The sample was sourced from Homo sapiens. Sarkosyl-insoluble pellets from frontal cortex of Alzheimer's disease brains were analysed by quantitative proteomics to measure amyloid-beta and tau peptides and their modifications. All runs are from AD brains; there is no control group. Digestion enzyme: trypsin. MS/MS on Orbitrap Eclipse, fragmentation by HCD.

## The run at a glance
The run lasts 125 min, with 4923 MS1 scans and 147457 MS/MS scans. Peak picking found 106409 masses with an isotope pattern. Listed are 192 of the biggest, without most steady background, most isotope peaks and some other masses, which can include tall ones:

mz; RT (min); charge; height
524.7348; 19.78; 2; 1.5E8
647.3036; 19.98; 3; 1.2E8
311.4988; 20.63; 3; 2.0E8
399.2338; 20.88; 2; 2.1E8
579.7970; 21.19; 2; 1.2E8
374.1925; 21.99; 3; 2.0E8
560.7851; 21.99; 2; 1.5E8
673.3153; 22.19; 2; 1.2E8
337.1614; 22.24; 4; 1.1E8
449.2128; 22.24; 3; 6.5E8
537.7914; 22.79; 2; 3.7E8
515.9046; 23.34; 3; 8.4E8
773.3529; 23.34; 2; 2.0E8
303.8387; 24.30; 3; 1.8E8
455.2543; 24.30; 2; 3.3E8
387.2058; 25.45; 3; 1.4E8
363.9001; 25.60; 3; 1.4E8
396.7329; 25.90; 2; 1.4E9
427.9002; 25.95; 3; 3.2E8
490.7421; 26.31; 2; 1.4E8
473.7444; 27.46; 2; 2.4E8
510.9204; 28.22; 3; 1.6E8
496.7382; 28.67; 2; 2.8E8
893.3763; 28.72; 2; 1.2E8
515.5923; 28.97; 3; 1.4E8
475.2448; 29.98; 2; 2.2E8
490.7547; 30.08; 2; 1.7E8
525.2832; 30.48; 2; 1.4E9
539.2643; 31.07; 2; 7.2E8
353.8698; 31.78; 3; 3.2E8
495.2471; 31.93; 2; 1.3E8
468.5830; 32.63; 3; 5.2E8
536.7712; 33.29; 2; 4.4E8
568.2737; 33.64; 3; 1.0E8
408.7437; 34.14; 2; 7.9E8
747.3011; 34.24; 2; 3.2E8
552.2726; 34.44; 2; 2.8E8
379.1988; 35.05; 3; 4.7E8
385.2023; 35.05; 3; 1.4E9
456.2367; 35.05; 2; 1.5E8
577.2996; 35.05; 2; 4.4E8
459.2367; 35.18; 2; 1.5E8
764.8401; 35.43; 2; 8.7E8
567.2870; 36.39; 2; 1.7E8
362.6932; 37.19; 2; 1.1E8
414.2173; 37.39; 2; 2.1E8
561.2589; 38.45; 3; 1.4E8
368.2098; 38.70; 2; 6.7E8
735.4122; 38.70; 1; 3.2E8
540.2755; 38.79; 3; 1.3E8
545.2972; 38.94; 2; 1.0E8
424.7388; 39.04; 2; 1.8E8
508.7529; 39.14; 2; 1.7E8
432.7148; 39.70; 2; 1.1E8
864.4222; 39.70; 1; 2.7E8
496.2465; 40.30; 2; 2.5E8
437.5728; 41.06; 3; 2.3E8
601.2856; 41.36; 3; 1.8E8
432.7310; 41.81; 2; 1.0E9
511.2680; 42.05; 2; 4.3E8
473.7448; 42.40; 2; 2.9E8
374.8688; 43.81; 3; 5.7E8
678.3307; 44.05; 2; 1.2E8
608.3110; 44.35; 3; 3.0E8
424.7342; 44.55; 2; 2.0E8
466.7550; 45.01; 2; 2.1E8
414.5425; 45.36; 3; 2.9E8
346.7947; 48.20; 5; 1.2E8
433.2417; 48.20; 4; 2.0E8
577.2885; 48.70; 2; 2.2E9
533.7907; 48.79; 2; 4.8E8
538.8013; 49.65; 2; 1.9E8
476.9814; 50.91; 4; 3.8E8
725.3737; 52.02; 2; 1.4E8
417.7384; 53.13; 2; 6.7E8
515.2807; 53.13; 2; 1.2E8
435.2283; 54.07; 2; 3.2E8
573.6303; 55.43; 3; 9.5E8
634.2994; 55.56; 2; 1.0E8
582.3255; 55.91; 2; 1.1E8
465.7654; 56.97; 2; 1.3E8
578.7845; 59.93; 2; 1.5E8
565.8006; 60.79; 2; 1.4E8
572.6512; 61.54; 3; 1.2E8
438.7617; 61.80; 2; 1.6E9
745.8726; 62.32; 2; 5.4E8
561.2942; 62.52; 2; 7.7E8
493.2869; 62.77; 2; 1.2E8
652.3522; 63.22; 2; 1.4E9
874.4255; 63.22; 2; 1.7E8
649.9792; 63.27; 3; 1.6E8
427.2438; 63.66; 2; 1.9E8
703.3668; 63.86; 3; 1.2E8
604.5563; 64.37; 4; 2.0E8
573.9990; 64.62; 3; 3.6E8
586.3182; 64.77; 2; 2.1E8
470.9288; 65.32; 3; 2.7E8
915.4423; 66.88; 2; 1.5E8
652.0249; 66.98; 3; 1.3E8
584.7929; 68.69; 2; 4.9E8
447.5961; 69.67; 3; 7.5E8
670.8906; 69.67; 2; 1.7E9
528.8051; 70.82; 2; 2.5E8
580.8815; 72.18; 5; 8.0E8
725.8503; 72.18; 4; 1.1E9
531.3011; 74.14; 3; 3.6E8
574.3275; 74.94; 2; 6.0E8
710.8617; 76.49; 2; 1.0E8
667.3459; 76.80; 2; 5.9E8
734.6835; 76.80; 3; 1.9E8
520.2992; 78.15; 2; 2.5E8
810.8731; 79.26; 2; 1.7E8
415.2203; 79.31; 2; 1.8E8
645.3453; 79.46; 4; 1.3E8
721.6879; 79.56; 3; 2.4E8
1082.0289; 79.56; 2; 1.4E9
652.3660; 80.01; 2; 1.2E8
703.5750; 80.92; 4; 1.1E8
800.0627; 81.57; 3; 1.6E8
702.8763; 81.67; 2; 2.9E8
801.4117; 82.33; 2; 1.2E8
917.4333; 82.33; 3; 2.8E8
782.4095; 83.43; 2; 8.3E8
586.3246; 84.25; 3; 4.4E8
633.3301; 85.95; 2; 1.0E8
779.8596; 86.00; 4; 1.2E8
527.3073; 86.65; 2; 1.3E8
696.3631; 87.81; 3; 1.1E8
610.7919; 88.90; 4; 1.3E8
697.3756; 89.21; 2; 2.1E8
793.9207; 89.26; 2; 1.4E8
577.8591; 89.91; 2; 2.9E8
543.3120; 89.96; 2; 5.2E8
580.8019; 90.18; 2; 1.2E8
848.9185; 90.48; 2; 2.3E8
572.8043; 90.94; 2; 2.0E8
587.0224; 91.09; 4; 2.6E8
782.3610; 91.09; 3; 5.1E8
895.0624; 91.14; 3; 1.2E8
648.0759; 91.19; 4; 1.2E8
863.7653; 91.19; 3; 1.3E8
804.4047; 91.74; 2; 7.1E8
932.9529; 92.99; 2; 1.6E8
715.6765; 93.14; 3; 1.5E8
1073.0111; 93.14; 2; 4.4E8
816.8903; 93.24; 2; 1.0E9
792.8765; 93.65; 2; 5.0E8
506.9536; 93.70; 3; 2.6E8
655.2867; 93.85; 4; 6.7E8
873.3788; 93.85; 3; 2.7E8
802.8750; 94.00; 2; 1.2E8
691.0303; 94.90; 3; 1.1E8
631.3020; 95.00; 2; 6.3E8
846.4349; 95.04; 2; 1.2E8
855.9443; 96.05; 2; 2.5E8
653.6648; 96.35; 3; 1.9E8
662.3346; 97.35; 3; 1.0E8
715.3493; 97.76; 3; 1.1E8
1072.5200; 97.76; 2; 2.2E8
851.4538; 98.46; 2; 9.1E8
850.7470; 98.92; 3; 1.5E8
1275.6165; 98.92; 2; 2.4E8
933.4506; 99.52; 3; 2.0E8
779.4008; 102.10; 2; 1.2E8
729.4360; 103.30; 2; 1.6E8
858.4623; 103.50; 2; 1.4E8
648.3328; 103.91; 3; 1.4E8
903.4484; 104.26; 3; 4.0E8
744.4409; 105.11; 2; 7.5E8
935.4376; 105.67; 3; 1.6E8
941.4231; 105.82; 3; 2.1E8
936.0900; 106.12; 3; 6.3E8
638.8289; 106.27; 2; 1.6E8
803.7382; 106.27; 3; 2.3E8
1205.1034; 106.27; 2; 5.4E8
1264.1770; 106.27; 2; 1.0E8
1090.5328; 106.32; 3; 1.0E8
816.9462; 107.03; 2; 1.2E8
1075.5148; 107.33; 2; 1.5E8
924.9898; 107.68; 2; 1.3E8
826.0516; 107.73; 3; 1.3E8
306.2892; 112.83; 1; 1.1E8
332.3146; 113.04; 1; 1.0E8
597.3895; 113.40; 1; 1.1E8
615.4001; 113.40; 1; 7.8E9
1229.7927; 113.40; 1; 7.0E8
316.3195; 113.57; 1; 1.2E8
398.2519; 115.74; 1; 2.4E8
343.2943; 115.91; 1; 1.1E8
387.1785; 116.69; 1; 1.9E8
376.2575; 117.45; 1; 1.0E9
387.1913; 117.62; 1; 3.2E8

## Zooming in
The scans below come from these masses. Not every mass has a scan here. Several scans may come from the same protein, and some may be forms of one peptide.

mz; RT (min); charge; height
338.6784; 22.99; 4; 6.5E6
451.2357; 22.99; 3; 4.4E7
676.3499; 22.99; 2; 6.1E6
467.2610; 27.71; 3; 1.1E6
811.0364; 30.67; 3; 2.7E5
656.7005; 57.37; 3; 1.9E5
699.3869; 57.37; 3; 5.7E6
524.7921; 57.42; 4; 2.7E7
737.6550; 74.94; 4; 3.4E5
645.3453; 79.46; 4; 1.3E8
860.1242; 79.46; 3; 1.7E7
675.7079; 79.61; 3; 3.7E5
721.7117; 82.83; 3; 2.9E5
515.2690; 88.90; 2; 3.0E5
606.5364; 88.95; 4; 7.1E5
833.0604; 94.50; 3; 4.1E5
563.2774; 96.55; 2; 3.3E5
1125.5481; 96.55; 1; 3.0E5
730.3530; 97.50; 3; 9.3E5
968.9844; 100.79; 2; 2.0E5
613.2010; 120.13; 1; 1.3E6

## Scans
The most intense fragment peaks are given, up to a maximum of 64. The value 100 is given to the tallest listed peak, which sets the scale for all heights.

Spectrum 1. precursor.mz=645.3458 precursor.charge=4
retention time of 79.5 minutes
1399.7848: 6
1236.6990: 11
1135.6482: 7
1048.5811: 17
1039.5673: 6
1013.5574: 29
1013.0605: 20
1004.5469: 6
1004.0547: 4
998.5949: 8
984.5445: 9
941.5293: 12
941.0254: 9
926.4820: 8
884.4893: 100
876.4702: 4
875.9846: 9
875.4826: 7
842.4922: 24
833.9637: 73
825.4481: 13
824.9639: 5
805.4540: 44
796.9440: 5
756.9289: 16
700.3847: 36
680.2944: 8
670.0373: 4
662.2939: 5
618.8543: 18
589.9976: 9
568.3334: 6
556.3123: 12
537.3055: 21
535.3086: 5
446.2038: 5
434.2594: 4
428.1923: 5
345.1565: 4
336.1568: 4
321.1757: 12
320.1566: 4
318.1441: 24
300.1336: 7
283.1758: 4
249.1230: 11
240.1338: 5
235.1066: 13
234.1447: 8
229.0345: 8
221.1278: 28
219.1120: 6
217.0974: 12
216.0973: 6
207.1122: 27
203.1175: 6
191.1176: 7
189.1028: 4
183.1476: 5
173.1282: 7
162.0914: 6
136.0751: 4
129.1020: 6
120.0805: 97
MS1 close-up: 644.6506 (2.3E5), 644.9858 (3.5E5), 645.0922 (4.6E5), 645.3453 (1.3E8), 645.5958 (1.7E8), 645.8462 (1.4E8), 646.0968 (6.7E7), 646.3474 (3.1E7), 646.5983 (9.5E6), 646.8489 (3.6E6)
Interpretation: FSTFAGSITGPLYTHRPPITISSK
Estimated confidence: 99%
Protein: Neurofilament medium polypeptide (NEFM, P07197)
Peak annotations: y16^2 884.4893; imm. F 120.0805; y15^2 833.9637; y14^2 805.4540; y12^2 700.3847; y19^2 iso1 1013.5574; internal TF-CO 221.1278; a2 207.1122; y8 842.4922; b3-H2O 318.1441; y14^3 537.3055; y19^2 1013.0605; y11^2 618.8543; y20^2 1048.5811; y13^2 756.9289; b2 235.1066; y15-NH3^2 825.4481; y15^3 556.3123; y17^2 iso1 941.5293; y3 321.1757; b2-H2O 217.0974; internal TF 249.1230; y11 1236.6990; y17^2 941.0254; y16-NH3^2 875.9846; y16^3 589.9976; y18^2 984.5445; y9 998.5949; b7-H2O 680.2944; y2 234.1447; y10 1135.6482; y16-H2O^2 875.4826; internal FA-CO 191.1176; internal FA 219.1120; y19-NH3^2 1004.5469; y20-H2O^2 1039.5673; y1-H2O 129.1020; internal AGS 216.0973; y10^2 568.3334; y15-H2O^2 824.9639; y5 535.3086; y14-NH3^2 796.9440; b3 336.1568; imm. Y 136.0751; y4 434.2594; internal TFA 320.1566; y19-H2O^2 1004.0547

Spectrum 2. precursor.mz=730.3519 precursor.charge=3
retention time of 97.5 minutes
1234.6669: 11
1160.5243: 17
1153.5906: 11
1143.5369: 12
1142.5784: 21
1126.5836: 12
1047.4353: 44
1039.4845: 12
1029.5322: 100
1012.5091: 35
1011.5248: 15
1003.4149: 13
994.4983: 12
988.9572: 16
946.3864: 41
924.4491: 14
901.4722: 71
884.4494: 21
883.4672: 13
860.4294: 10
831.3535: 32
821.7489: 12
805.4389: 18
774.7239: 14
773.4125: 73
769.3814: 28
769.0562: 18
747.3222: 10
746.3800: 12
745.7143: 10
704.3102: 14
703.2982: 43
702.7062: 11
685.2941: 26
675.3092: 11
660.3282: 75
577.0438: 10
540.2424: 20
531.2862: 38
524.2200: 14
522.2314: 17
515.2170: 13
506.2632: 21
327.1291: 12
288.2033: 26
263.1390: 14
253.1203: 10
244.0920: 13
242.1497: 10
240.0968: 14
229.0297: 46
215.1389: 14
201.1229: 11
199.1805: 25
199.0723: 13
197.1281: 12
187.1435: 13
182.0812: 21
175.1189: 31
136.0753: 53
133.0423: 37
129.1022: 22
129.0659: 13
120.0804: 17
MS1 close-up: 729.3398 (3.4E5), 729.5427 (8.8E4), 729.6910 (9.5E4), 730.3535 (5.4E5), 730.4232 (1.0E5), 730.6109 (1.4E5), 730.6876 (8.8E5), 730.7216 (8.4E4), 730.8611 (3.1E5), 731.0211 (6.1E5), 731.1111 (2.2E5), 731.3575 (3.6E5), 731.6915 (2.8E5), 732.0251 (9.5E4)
Interpretation: HDLSSYQDTIQQLENELR
Estimated confidence: 99%
Protein: Neurofilament medium polypeptide (NEFM, P07197)
Peak annotations: y8 1029.5322; y5 660.3282; y6 773.4125; y7 901.4722; imm. Y 136.0753; b9 1047.4353; b6 703.2982; b8 946.3864; y4 531.2862; y8-NH3 1012.5091; b7 831.3535; y1 175.1189; y2 288.2033; b6-H2O 685.2941; y8-H2O^2 506.2632; y7-NH3 884.4494; b5 540.2424; b5-H2O 522.2314; b10 1160.5243; y8-H2O 1011.5248; internal TI 215.1389; b9^2 524.2200; y7-H2O 883.4672; internal TI-CO 187.1435; internal QD 244.0920; b9-H2O^2 515.2170; internal TI-H2O 197.1281; a6 675.3092; internal LS 201.1229; internal IQ 242.1497

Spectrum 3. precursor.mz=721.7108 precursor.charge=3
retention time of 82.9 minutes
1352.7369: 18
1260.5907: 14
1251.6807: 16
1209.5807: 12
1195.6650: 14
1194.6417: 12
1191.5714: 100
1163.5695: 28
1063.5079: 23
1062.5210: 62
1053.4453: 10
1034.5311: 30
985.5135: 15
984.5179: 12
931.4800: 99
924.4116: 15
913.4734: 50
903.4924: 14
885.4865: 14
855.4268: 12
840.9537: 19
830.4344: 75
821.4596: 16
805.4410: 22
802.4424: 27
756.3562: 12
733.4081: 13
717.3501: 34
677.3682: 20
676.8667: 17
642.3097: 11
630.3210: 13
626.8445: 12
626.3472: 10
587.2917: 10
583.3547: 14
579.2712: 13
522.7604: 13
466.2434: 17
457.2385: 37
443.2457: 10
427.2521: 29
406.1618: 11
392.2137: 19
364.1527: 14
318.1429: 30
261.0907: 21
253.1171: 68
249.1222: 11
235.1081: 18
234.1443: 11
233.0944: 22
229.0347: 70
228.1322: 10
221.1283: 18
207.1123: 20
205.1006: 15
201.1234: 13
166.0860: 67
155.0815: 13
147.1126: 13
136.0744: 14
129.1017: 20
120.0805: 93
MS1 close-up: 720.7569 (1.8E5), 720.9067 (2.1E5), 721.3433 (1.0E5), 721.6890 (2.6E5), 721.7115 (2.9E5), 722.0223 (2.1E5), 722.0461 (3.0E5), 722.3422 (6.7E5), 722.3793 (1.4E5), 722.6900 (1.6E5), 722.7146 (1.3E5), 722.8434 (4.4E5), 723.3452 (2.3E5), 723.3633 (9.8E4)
Against scan 1, the neutral mass is about 415.24 Da lighter. The peaks in common include that scan's b2. Moved by the same mass, divided by the ion's charge: that scan's y8 to 427.2521 (y4 here), y9 to 583.3547 (y5 here), y11 to 821.4596 (y7 here), y15^2 to 626.3472 (y11^2 here), y16^2 to 676.8667 (y12^2 here).
Interpretation: FSTFAGSITGPLYTHRPPIT
Estimated confidence: 99%
Protein: Neurofilament medium polypeptide (NEFM, P07197)
Peak annotations: imm. F 120.0805; b3-H2O 318.1429; y4 427.2521; y15^2 805.4410; a2 207.1123; y12^2 iso1 677.3682; y16^2 840.9537; b2 235.1081; y12 1352.7369; y12^2 676.8667; y7 821.4596; y11 1251.6807; y5 583.3547; imm. Y 136.0744; y13^2 733.4081; y10 1194.6417; y8 984.5179; y11^2 iso1 626.8445; y11^2 626.3472

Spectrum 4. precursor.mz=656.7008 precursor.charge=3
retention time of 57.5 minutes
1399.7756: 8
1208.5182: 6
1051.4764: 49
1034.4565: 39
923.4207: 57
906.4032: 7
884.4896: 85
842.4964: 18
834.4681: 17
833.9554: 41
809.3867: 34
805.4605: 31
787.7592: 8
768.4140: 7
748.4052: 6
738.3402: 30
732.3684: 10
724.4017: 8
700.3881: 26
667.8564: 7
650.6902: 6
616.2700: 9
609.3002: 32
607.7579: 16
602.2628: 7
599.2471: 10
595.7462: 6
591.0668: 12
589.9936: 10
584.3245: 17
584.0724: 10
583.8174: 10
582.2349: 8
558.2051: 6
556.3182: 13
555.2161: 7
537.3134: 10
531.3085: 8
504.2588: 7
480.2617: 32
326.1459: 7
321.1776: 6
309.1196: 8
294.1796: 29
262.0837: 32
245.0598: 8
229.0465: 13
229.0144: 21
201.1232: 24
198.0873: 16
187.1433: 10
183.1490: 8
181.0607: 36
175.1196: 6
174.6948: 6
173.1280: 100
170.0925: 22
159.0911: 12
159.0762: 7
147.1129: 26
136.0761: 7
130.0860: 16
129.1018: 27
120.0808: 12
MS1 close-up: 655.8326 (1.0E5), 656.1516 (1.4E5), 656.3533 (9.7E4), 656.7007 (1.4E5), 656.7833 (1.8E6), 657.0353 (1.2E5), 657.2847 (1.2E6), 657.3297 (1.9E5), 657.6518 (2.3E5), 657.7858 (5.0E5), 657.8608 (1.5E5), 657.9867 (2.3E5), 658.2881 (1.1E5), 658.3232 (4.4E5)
Against scan 1, this peptide measures about 610.27 Da lighter. Recurring here: scan 1's y3, y8, y12^2, y14^2, y15^3, y16^2 and y16^3.
Interpretation: SITGPLYTHRPPITISSK
Estimated confidence: 90%
Protein: Neurofilament medium polypeptide (NEFM, P07197)
Peak annotations: a2 173.1280; y16^2 884.4896; y14^2 805.4605; y1-H2O 129.1018; y1 147.1129; y12^2 700.3881; b2 201.1232; y8 842.4964; y1-NH3 130.0860; y15^3 556.3182; y16^3 589.9936; y12 1399.7756; internal PLYTHR 768.4140; imm. Y 136.0761; y3 321.1776; prec-H2O^3 650.6902

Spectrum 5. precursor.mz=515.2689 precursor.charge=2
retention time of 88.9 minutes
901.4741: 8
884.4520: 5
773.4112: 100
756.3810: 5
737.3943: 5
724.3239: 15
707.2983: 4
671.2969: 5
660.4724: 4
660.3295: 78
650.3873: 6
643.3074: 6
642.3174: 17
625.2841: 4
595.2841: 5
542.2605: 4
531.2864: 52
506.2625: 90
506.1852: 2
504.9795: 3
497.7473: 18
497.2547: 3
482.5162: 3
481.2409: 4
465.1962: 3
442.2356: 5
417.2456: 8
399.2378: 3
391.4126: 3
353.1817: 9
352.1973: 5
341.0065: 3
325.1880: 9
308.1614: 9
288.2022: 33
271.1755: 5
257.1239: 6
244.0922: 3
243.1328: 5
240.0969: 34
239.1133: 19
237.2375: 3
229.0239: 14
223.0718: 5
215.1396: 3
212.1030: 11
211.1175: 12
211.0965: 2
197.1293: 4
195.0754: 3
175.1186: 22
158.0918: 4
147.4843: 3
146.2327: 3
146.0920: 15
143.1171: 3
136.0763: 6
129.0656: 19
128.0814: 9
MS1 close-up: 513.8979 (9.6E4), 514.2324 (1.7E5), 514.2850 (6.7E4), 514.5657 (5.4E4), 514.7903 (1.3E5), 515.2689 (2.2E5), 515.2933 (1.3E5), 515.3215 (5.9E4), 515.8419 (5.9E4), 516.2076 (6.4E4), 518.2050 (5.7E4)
Compared with scan 2, the neutral mass is about 1159.51 Da lighter. Shared peaks include scan 2's y1, y2, y4, y5, y6 and y7.
Interpretation: QQLENELR
Estimated confidence: 99%
Protein: Neurofilament medium polypeptide (NEFM, P07197)
Peak annotations: y6 773.4112; prec-H2O^2 506.2625; y5 660.3295; y4 531.2864; b2-NH3 240.0969; y2 288.2022; y1 175.1186; b2-H2O 239.1133; y5-H2O 642.3174; b6-H2O 724.3239; b3-NH3 353.1817; y3 417.2456; y7 901.4741; b2 257.1239; y5-NH3 643.3074; y7-NH3 884.4520; internal LE 243.1328; b3-H2O 352.1973; y7-H2O^2 442.2356; y2-NH3 271.1755; y6-NH3 756.3810; b5-H2O 595.2841; b4-H2O 481.2409; y1-NH3 158.0918; internal LE-CO 215.1396; internal EN 244.0922; y3-H2O 399.2378

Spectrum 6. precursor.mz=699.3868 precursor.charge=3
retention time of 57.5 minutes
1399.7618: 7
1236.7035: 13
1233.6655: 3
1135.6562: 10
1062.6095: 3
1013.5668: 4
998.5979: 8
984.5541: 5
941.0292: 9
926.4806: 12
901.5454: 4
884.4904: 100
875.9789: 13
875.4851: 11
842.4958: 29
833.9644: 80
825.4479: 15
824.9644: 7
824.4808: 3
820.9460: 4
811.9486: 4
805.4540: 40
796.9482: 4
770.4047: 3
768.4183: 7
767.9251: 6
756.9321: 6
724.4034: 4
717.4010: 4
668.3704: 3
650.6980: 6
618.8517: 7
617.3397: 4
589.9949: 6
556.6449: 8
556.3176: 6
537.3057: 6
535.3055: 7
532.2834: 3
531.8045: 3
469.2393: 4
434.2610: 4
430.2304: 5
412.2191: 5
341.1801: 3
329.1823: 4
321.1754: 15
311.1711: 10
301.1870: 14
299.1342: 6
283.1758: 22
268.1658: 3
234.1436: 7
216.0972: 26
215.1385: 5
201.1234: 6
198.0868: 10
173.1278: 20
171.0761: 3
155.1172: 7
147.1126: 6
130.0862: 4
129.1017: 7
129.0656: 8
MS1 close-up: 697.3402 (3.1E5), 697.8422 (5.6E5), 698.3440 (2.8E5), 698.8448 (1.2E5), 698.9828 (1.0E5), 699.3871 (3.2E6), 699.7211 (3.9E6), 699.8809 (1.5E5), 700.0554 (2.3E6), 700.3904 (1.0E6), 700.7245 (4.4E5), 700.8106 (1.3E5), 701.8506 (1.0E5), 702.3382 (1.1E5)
Compared with scan 4, the neutral mass is about 128.06 Da heavier. The two peak together, so the shorter may have broken off the longer in the ion source. Shared peaks include scan 4's y1, y3, y8, y12, y14^2 and y16^2. Moved by the same mass: scan 4's b2 to 329.1823 (b4 here).
Interpretation: AGSITGPLYTHRPPITISSK
Estimated confidence: 99%
Protein: Neurofilament medium polypeptide (NEFM, P07197)
Peak annotations: y16^2 884.4904; y15^2 833.9644; y14^2 805.4540; y8 842.4958; b3 216.0972; internal SI-CO 173.1278; y3 321.1754; y15-NH3^2 825.4479; a4 301.1870; y16-NH3^2 875.9789; y11 1236.7035; y16-H2O^2 875.4851; b4-H2O 311.1711; y10 1135.6562; b3-H2O 198.0868; y17^2 941.0292; b2 129.0656; y9 998.5979; y11^2 618.8517; y15-H2O^2 824.9644; y1-H2O 129.1017; y2 234.1436; y5 535.3055; internal PLYTHR 768.4183; y12 1399.7618; y1 147.1126; internal SI 201.1234; y13^2 756.9321; y18^2 984.5541; b5-H2O 412.2191; internal IT 215.1385; b5 430.2304; b4 329.1823; y1-NH3 130.0862; b6-H2O 469.2393; y4 434.2610; y14-NH3^2 796.9482; y8-H2O 824.4808; internal GPL 268.1658

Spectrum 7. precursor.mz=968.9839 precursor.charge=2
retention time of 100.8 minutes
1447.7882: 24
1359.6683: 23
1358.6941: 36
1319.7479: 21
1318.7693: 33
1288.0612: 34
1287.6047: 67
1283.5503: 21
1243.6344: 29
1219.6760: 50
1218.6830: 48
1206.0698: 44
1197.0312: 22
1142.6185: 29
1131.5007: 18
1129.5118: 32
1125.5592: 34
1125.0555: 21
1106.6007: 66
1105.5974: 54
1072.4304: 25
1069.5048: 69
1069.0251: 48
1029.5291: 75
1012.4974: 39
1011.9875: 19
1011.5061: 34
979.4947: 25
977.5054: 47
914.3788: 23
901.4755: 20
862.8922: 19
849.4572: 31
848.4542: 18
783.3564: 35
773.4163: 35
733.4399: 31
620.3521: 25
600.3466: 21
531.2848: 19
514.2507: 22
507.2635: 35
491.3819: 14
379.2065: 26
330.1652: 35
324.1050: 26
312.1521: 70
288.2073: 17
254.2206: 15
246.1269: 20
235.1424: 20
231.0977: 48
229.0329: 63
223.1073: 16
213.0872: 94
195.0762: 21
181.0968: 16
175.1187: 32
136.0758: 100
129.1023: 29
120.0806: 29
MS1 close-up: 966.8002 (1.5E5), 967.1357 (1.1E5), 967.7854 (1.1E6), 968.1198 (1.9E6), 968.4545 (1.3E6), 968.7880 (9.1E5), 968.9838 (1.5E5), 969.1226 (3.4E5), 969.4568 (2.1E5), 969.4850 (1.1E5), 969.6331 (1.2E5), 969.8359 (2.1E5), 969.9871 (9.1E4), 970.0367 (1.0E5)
Against scan 2, this peptide measures about 252.08 Da lighter. Shared peaks include scan 2's y1, y2, y4, y6, y7 and y8.
Interpretation: LSSYQDTIQQLENELR
Estimated confidence: 99%
Protein: Neurofilament medium polypeptide (NEFM, P07197)
Peak annotations: imm. Y 136.0758; y8 1029.5291; y8-NH3 1012.4974; y11 1358.6941; y6 773.4163; internal DTI 330.1652; y1 175.1187; y9 1142.6185; y7 901.4755; y4 531.2848; y2 288.2073

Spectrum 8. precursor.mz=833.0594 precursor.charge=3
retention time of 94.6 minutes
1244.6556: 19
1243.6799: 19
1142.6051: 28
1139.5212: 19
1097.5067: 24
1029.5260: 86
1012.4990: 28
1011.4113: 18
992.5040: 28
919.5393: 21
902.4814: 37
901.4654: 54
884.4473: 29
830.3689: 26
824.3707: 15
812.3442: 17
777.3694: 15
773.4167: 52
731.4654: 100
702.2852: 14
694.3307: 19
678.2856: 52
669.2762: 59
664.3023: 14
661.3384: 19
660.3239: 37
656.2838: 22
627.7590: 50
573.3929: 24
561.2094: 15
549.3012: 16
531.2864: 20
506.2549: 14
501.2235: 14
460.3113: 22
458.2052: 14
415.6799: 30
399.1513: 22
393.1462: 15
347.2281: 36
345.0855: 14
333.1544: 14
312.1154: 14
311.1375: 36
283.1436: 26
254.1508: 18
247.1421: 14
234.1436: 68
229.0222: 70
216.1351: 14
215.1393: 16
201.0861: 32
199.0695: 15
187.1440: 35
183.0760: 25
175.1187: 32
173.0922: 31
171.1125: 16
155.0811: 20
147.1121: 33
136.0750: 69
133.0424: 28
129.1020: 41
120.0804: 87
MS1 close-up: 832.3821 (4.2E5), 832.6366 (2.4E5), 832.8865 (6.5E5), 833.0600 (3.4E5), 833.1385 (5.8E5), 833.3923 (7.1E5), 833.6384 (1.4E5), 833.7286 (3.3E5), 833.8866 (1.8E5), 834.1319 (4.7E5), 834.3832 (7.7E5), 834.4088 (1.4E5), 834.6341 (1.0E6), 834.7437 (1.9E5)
Interpretation: H[+57.0215]NHDLSSYQDTIQQLENELR
Estimated confidence: 25%
Other candidates: HNH[+57.0215]DLSSYQDTIQQLENELR - 25%; [+57.0215]-HNHDLSSYQDTIQQLENELR - 10%; HNHD[+57.0215]LSSYQDTIQQLENELR - 10%; anything else - 30%
Protein: Neurofilament medium polypeptide (NEFM, P07197), if the peptide is right
Peak annotations for the first candidate: y8 1029.5260; imm. Y 136.0750; b11-H2O^2 669.2762; y7 901.4654; y6 773.4167; b11^2 678.2856; b10^2 627.7590; y5 660.3239; y1 175.1187; b7-H2O^2 415.6799; y7-NH3 884.4473; y9 1142.6051; y8-NH3 1012.4990; b7-H2O 830.3689; b5-H2O 656.2838; y4 531.2864; y10 1243.6799; b8 1011.4113; b4 561.2094; y8-H2O^2 506.2549

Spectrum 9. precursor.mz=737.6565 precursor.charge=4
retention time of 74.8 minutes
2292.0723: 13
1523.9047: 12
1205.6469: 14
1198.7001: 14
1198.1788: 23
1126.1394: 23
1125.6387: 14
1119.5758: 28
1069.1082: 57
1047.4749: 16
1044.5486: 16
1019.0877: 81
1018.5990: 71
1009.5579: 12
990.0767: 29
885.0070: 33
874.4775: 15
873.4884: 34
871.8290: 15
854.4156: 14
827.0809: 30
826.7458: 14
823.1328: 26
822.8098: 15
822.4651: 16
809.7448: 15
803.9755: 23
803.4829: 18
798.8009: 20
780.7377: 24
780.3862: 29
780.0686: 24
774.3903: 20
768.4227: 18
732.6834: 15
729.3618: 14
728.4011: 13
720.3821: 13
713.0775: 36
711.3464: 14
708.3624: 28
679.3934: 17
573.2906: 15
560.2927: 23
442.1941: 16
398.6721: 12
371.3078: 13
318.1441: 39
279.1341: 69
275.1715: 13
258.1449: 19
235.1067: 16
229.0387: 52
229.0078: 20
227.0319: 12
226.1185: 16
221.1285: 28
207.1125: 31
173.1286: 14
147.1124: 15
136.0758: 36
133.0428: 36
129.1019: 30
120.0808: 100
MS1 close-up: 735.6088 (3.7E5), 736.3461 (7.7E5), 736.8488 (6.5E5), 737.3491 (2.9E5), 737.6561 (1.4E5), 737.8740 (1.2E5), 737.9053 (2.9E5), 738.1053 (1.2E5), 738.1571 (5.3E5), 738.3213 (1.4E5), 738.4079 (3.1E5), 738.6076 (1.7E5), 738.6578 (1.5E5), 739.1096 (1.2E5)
Compared with scan 1, the neutral mass is about 369.24 Da heavier. Shared peaks include scan 1's b2. Moved by the same mass, divided by the ion's charge: scan 1's y12^2 to 885.0070 (y15^2 here), y14^2 to 990.0767 (y17^2 here), y15^2 to 1018.5990 (y18^2 here), y15^3 to 679.3934 (y18^3 here), y16^2 to 1069.1082 (y19^2 here).
Interpretation: FSTFAGSITGPLYTHRPPITISSKIQK
Estimated confidence: 90%
Protein: Neurofilament medium polypeptide (NEFM, P07197)
Peak annotations: imm. F 120.0808; y18^2 1018.5990; y19^2 1069.1082; b3-H2O 318.1441; y19^3 713.0775; imm. Y 136.0758; y15^2 885.0070; a2 207.1125; y1-H2O 129.1019; y17^2 990.0767; y20^2 iso1 1126.1394; y22^3 798.8009; y2-NH3 258.1449; y18^3 679.3934; b2 235.1067; y23^3 822.4651; y1 147.1124; y20^2 1125.6387; y2 275.1715

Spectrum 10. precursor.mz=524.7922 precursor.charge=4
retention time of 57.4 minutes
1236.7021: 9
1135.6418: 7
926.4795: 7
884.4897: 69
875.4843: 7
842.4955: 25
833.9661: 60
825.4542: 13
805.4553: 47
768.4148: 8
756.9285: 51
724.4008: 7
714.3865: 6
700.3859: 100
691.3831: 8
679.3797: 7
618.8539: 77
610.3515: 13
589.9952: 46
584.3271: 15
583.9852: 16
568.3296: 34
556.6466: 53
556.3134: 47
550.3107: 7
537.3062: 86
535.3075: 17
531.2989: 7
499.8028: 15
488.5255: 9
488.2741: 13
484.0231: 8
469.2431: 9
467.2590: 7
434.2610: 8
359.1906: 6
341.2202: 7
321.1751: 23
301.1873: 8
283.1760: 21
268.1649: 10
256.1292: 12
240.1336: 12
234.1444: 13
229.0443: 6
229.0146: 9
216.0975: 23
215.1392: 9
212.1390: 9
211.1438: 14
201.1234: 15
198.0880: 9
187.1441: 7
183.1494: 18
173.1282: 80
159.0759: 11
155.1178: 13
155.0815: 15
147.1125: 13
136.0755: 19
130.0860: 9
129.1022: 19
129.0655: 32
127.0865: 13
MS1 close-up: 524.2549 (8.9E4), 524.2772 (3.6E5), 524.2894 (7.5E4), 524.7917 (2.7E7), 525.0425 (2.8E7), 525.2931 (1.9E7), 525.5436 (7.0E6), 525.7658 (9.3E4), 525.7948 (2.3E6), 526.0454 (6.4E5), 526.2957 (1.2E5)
Same neutral mass as scan 6, at another charge and at about the same time. The peaks in common include scan 6's y5, y8, y11, y11^2, y13^2, y14^2, y15^2 and y16^2.
Interpretation: AGSITGPLYTHRPPITISSK
Estimated confidence: 99%
Protein: Neurofilament medium polypeptide (NEFM, P07197)
Peak annotations: y12^2 700.3859; y14^3 537.3062; internal SI-CO 173.1282; y11^2 618.8539; y16^2 884.4897; y15^2 833.9661; y15^3 iso1 556.6466; y13^2 756.9285; y14^2 805.4553; y15^3 556.3134; y16^3 589.9952; y10^2 568.3296; b2 129.0655; y8 842.4955; y3 321.1751; b3 216.0975; imm. Y 136.0755; y1-H2O 129.1022; internal PL-CO 183.1494; y5 535.3075; internal GP 155.0815; internal SI 201.1234; y9^2 499.8028; internal PL 211.1438; internal HRPP 488.2741; y1 147.1125; y2 234.1444; y15-NH3^2 825.4542; internal GP-CO 127.0865; internal TGP 256.1292; internal TG 159.0759; internal GPL 268.1649; internal IT 215.1392; y11 1236.7021; b3-H2O 198.0880; y1-NH3 130.0860; b6-H2O 469.2431; internal PLYTHR 768.4148; y12-H2O^2 691.3831; y4 434.2610; internal IT-CO 187.1441; y16-H2O^2 875.4843; y12^3 467.2590; b8-H2O 679.3797; internal GSIT 359.1906

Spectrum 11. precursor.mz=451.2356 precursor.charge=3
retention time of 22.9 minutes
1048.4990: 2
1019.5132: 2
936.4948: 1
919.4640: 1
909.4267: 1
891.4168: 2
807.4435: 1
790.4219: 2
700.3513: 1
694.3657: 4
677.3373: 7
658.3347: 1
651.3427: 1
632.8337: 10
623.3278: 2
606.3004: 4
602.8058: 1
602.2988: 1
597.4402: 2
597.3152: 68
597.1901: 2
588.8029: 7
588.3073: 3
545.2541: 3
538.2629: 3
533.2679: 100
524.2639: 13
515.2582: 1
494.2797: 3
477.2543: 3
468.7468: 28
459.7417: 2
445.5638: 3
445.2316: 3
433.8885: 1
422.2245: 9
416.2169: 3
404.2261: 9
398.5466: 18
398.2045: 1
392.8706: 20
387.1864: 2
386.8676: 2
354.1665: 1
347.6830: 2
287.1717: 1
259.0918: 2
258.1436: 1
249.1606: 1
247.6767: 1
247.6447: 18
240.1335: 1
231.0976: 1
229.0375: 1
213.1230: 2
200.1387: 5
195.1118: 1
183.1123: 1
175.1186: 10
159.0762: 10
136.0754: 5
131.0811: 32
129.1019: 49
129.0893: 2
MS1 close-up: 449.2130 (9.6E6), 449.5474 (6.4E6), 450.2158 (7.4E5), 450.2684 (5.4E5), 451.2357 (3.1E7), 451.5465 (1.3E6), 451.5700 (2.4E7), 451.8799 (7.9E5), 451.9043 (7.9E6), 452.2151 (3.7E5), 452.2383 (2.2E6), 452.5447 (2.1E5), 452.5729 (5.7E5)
Interpretation: SAKEEIAEYRR
Estimated confidence: 99%
Protein: Neurofilament medium polypeptide (NEFM, P07197)
Peak annotations: y8^2 533.2679; y9^2 597.3152; a2 131.0811; y7^2 468.7468; y3^2 247.6447; y9^3 398.5466; y8-H2O^2 524.2639; y10^2 632.8337; b2 159.0762; y1 175.1186; y10^3 422.2245; y6^2 404.2261; y9-NH3^2 588.8029; y5-NH3 677.3373; imm. Y 136.0754; internal AK 200.1387; y4-NH3 606.3004; y5 694.3657; b4 416.2169; prec-NH3^3 445.5638; prec-H2O^3 445.2316; y3 494.2797; y3-NH3 477.2543; b5 545.2541; y9-H2O^2 588.3073; y5^2 347.6830; internal EE 259.0918; y8-NH3 1048.4990; y6-NH3 790.4219; y7-H2O^2 459.7417; internal KEE 387.1864; y4 623.3278; y7-NH3 919.4640; internal KE-H2O 240.1335; y7 936.4948; b3 287.1717; internal EE-CO 231.0976; b4-H2O 398.2045; internal KE 258.1436; b6 658.3347; y6 807.4435

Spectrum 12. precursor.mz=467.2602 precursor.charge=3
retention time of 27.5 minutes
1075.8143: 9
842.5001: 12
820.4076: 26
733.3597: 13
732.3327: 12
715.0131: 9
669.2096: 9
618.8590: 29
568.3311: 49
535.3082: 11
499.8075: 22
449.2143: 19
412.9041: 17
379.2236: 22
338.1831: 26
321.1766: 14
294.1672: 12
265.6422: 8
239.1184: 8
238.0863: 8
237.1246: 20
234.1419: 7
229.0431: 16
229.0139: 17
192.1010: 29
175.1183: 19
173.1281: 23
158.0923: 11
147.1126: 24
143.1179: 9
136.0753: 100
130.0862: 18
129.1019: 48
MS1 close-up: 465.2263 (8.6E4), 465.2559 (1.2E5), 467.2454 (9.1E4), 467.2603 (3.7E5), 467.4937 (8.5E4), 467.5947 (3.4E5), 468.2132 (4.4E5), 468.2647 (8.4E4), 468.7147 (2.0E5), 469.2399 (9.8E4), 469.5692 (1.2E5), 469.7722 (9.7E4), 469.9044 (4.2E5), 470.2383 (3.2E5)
Against scan 4, this peptide measures about 568.32 Da lighter. Recurring here: that scan's y1, y3 and y8.
Interpretation: YTHRPPITISSK
Estimated confidence: 99%
Protein: Neurofilament medium polypeptide (NEFM, P07197)
Peak annotations: imm. Y 136.0753; y10^2 568.3311; y1-H2O 129.1019; y11^2 618.8590; y1 147.1126; y9^2 499.8075; y10^3 379.2236; a2 237.1246; y1-NH3 130.0862; y11^3 412.9041; y3 321.1766; internal HR 294.1672; y8 842.5001; y5 535.3082; y2 234.1419

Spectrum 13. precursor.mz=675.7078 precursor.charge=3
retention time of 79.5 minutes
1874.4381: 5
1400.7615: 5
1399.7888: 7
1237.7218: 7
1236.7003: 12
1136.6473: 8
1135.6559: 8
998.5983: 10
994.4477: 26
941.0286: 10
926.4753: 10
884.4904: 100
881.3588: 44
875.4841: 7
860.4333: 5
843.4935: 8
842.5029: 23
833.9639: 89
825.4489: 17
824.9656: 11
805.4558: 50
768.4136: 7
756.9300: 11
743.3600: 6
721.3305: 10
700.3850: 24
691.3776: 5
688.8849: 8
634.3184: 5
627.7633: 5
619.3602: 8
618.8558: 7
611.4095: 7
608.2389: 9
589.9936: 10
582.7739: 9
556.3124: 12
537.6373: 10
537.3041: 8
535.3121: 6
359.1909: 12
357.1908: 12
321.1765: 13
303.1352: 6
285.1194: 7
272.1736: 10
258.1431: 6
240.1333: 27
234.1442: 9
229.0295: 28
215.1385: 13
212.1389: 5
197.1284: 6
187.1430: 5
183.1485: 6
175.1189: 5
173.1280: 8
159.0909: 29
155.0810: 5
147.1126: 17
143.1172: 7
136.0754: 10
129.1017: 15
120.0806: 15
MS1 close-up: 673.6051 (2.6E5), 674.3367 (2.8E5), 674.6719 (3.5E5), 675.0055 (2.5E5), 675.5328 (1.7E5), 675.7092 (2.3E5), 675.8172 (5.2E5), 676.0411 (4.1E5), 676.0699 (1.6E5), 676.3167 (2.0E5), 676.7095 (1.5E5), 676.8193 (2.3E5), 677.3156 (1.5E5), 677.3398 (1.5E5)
Against scan 4, the neutral mass is about 57.02 Da heavier. Shared peaks include that scan's y1, y3, y8, y12^2, y14^2, y16^2 and y16^3. Moved by the same mass: that scan's b2 to 258.1431 (b3 here).
Interpretation: GSITGPLYTHRPPITISSK
Estimated confidence: 99%
Protein: Neurofilament medium polypeptide (NEFM, P07197)
Peak annotations: y16^2 884.4904; y15^2 833.9639; y14^2 805.4558; b3-H2O 240.1333; y12^2 700.3850; y8 842.5029; y15-NH3^2 825.4489; y1 147.1126; y1-H2O 129.1017; y3 321.1765; internal IT 215.1385; y11 1236.7003; b4 359.1909; y13^2 756.9300; y15-H2O^2 824.9656; imm. Y 136.0754; y9 998.5983; y17^2 941.0286; y16^3 589.9936; y2 234.1442; y11^2 iso1 619.3602; y10 1135.6559; y11^2 618.8558; y16-H2O^2 875.4841; internal PLYTHR 768.4136; b3 258.1431; internal IT-H2O 197.1284; y5 535.3121; internal IT-CO 187.1430; internal GP 155.0810; y12-H2O^2 691.3776

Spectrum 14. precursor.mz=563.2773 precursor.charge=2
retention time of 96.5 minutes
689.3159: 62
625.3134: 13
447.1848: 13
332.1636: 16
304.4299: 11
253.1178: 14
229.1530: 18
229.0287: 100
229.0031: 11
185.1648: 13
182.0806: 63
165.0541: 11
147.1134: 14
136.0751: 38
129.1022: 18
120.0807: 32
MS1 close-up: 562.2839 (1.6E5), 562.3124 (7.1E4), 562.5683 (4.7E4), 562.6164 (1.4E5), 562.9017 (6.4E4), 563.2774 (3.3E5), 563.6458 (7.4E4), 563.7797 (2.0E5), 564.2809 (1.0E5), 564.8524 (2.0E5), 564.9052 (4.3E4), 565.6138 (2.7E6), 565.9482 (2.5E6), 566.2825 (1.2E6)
Interpretation: M[+15.9949]ALDIEIAAY
Estimated confidence: 99%
Protein: Neurofilament medium polypeptide (NEFM, P07197) (or a close relative)
Peak annotations: y1 182.0806; b6 689.3159; imm. Y 136.0751; b3 332.1636; y2 253.1178; b4 447.1848; b6-CH4SO 625.3134

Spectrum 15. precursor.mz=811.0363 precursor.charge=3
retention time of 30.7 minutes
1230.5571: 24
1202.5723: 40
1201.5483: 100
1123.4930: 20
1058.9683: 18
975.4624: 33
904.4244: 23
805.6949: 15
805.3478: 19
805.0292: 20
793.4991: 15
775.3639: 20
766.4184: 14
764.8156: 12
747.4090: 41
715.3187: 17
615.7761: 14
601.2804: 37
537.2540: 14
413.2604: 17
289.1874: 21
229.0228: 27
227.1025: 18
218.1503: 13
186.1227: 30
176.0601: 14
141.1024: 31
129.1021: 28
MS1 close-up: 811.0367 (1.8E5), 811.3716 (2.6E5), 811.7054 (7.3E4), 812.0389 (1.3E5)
Interpretation: [+57.0215]-KEAAEEKEEEPEAEEEEVAAK
Estimated confidence: 25%
Other candidates: K[+57.0215]EAAEEKEEEPEAEEEEVAAK - 15%; anything else - 60%
Protein: Neurofilament medium polypeptide (NEFM, P07197), if the peptide is right
Peak annotations for the first candidate: y11 1201.5483; y11^2 601.2804; y9 975.4624; b1 186.1227; y1-H2O 129.1021; b10 1230.5571; y8 904.4244; y3 289.1874; prec-H2O^3 805.0292; y20^2 1123.4930; prec-NH3^3 805.3478; internal EP 227.1025; y19^2 1058.9683; b6 715.3187; b10^2 615.7761; y2 218.1503

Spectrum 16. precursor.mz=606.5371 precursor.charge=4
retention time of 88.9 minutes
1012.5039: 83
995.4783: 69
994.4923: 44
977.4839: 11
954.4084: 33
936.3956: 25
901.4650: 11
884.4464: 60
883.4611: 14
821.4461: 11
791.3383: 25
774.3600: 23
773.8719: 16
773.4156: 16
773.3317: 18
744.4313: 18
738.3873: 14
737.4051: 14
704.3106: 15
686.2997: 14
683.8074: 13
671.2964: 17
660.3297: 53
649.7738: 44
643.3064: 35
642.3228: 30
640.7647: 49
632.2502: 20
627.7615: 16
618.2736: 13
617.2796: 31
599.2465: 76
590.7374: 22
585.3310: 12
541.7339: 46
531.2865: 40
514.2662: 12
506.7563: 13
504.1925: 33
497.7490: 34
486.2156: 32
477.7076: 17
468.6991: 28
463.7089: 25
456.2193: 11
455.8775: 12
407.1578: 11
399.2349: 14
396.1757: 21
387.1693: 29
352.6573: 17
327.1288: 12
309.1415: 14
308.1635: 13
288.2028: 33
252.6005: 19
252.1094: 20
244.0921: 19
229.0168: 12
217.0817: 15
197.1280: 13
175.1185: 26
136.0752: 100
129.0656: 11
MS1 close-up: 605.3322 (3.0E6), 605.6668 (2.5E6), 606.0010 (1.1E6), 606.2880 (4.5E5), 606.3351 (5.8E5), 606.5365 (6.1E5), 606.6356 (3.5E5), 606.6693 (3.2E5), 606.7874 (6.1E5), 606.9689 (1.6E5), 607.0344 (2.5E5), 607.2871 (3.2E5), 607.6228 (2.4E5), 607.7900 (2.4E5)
Relative to scan 2, this peptide measures about 234.09 Da heavier. The peaks in common include scan 2's y1, y2, y4, y5, y6 and y7.
Interpretation: HNHDLSSYQDTIQ[-17.0265]QLENELR
Estimated confidence: 65%
Other candidates: HNHDLSSYQDTIQQ[-17.0265]LENELR - 10%; anything else - 25%
Protein: Neurofilament medium polypeptide (NEFM, P07197), if the peptide is right
Peak annotations for the first candidate: imm. Y 136.0752; y8 1012.5039; b10^2 599.2465; y8-NH3 995.4783; y7-NH3 884.4464; y5 660.3297; b11-H2O^2 640.7647; b9^2 541.7339; b11^2 649.7738; y8-H2O 994.4923; y4 531.2865; y5-NH3 643.3064; y8-H2O^2 497.7490; y2 288.2028; b8 954.4084; b4 504.1925; internal LENE 486.2156; b5 617.2796; y5-H2O 642.3228; b7-H2O^2 387.1693; b8-H2O^2 468.6991; y1 175.1185; b8-H2O 936.3956; b7 791.3383; b10-NH3^2 590.7374; b7^2 396.1757; b2 252.1094; b4^2 252.6005; b4-NH3^2 244.0921; b7-H2O 773.3317; b6^2 352.6573; b8^2 477.7076; y6 773.4156; b6 704.3106; internal DT 217.0817; b5^2 309.1415; y7-H2O 883.4611; y3-H2O 399.2349; b6-H2O 686.2997; y8^2 506.7563; y4-NH3 514.2662; internal YQD 407.1578; y7 901.4650

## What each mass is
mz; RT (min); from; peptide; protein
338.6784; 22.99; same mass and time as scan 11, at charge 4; SAKEEIAEYRR; NEFM
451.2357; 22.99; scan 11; SAKEEIAEYRR; NEFM
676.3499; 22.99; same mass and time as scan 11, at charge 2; SAKEEIAEYRR; NEFM
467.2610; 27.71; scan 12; YTHRPPITISSK; NEFM
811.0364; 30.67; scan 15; [+57.0215]-KEAAEEKEEEPEAEEEEVAAK (only a guess); NEFM, if the peptide is right
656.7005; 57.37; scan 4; SITGPLYTHRPPITISSK; NEFM
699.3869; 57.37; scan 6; AGSITGPLYTHRPPITISSK; NEFM
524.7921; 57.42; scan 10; AGSITGPLYTHRPPITISSK; NEFM
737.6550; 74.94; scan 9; FSTFAGSITGPLYTHRPPITISSKIQK; NEFM
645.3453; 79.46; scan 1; FSTFAGSITGPLYTHRPPITISSK; NEFM
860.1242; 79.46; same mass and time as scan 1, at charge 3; FSTFAGSITGPLYTHRPPITISSK; NEFM
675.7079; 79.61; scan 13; GSITGPLYTHRPPITISSK; NEFM
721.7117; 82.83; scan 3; FSTFAGSITGPLYTHRPPIT; NEFM
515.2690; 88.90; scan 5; QQLENELR; NEFM
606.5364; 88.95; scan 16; HNHDLSSYQDTIQ[-17.0265]QLENELR (uncertain); NEFM, if the peptide is right
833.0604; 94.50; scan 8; H[+57.0215]NHDLSSYQDTIQQLENELR (only a guess); NEFM, if the peptide is right
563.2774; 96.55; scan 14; M[+15.9949]ALDIEIAAY; NEFM (or a close relative)
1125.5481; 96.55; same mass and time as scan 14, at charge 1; M[+15.9949]ALDIEIAAY; NEFM (or a close relative)
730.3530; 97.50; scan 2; HDLSSYQDTIQQLENELR; NEFM
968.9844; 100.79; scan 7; LSSYQDTIQQLENELR; NEFM
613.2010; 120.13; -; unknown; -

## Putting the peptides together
- Scans 1, 2, 3, 4, 5, 6, 7, 9, 10, 11, 12, 13 and 14: 12 peptides of Neurofilament medium polypeptide (NEFM, P07197). These scans cover residues 312-322, 354-371, 392-401 and 412-438 of its 916 residues. 1 of the peptides could also come from a close relative. Scans 8, 15 and 16 may belong here too.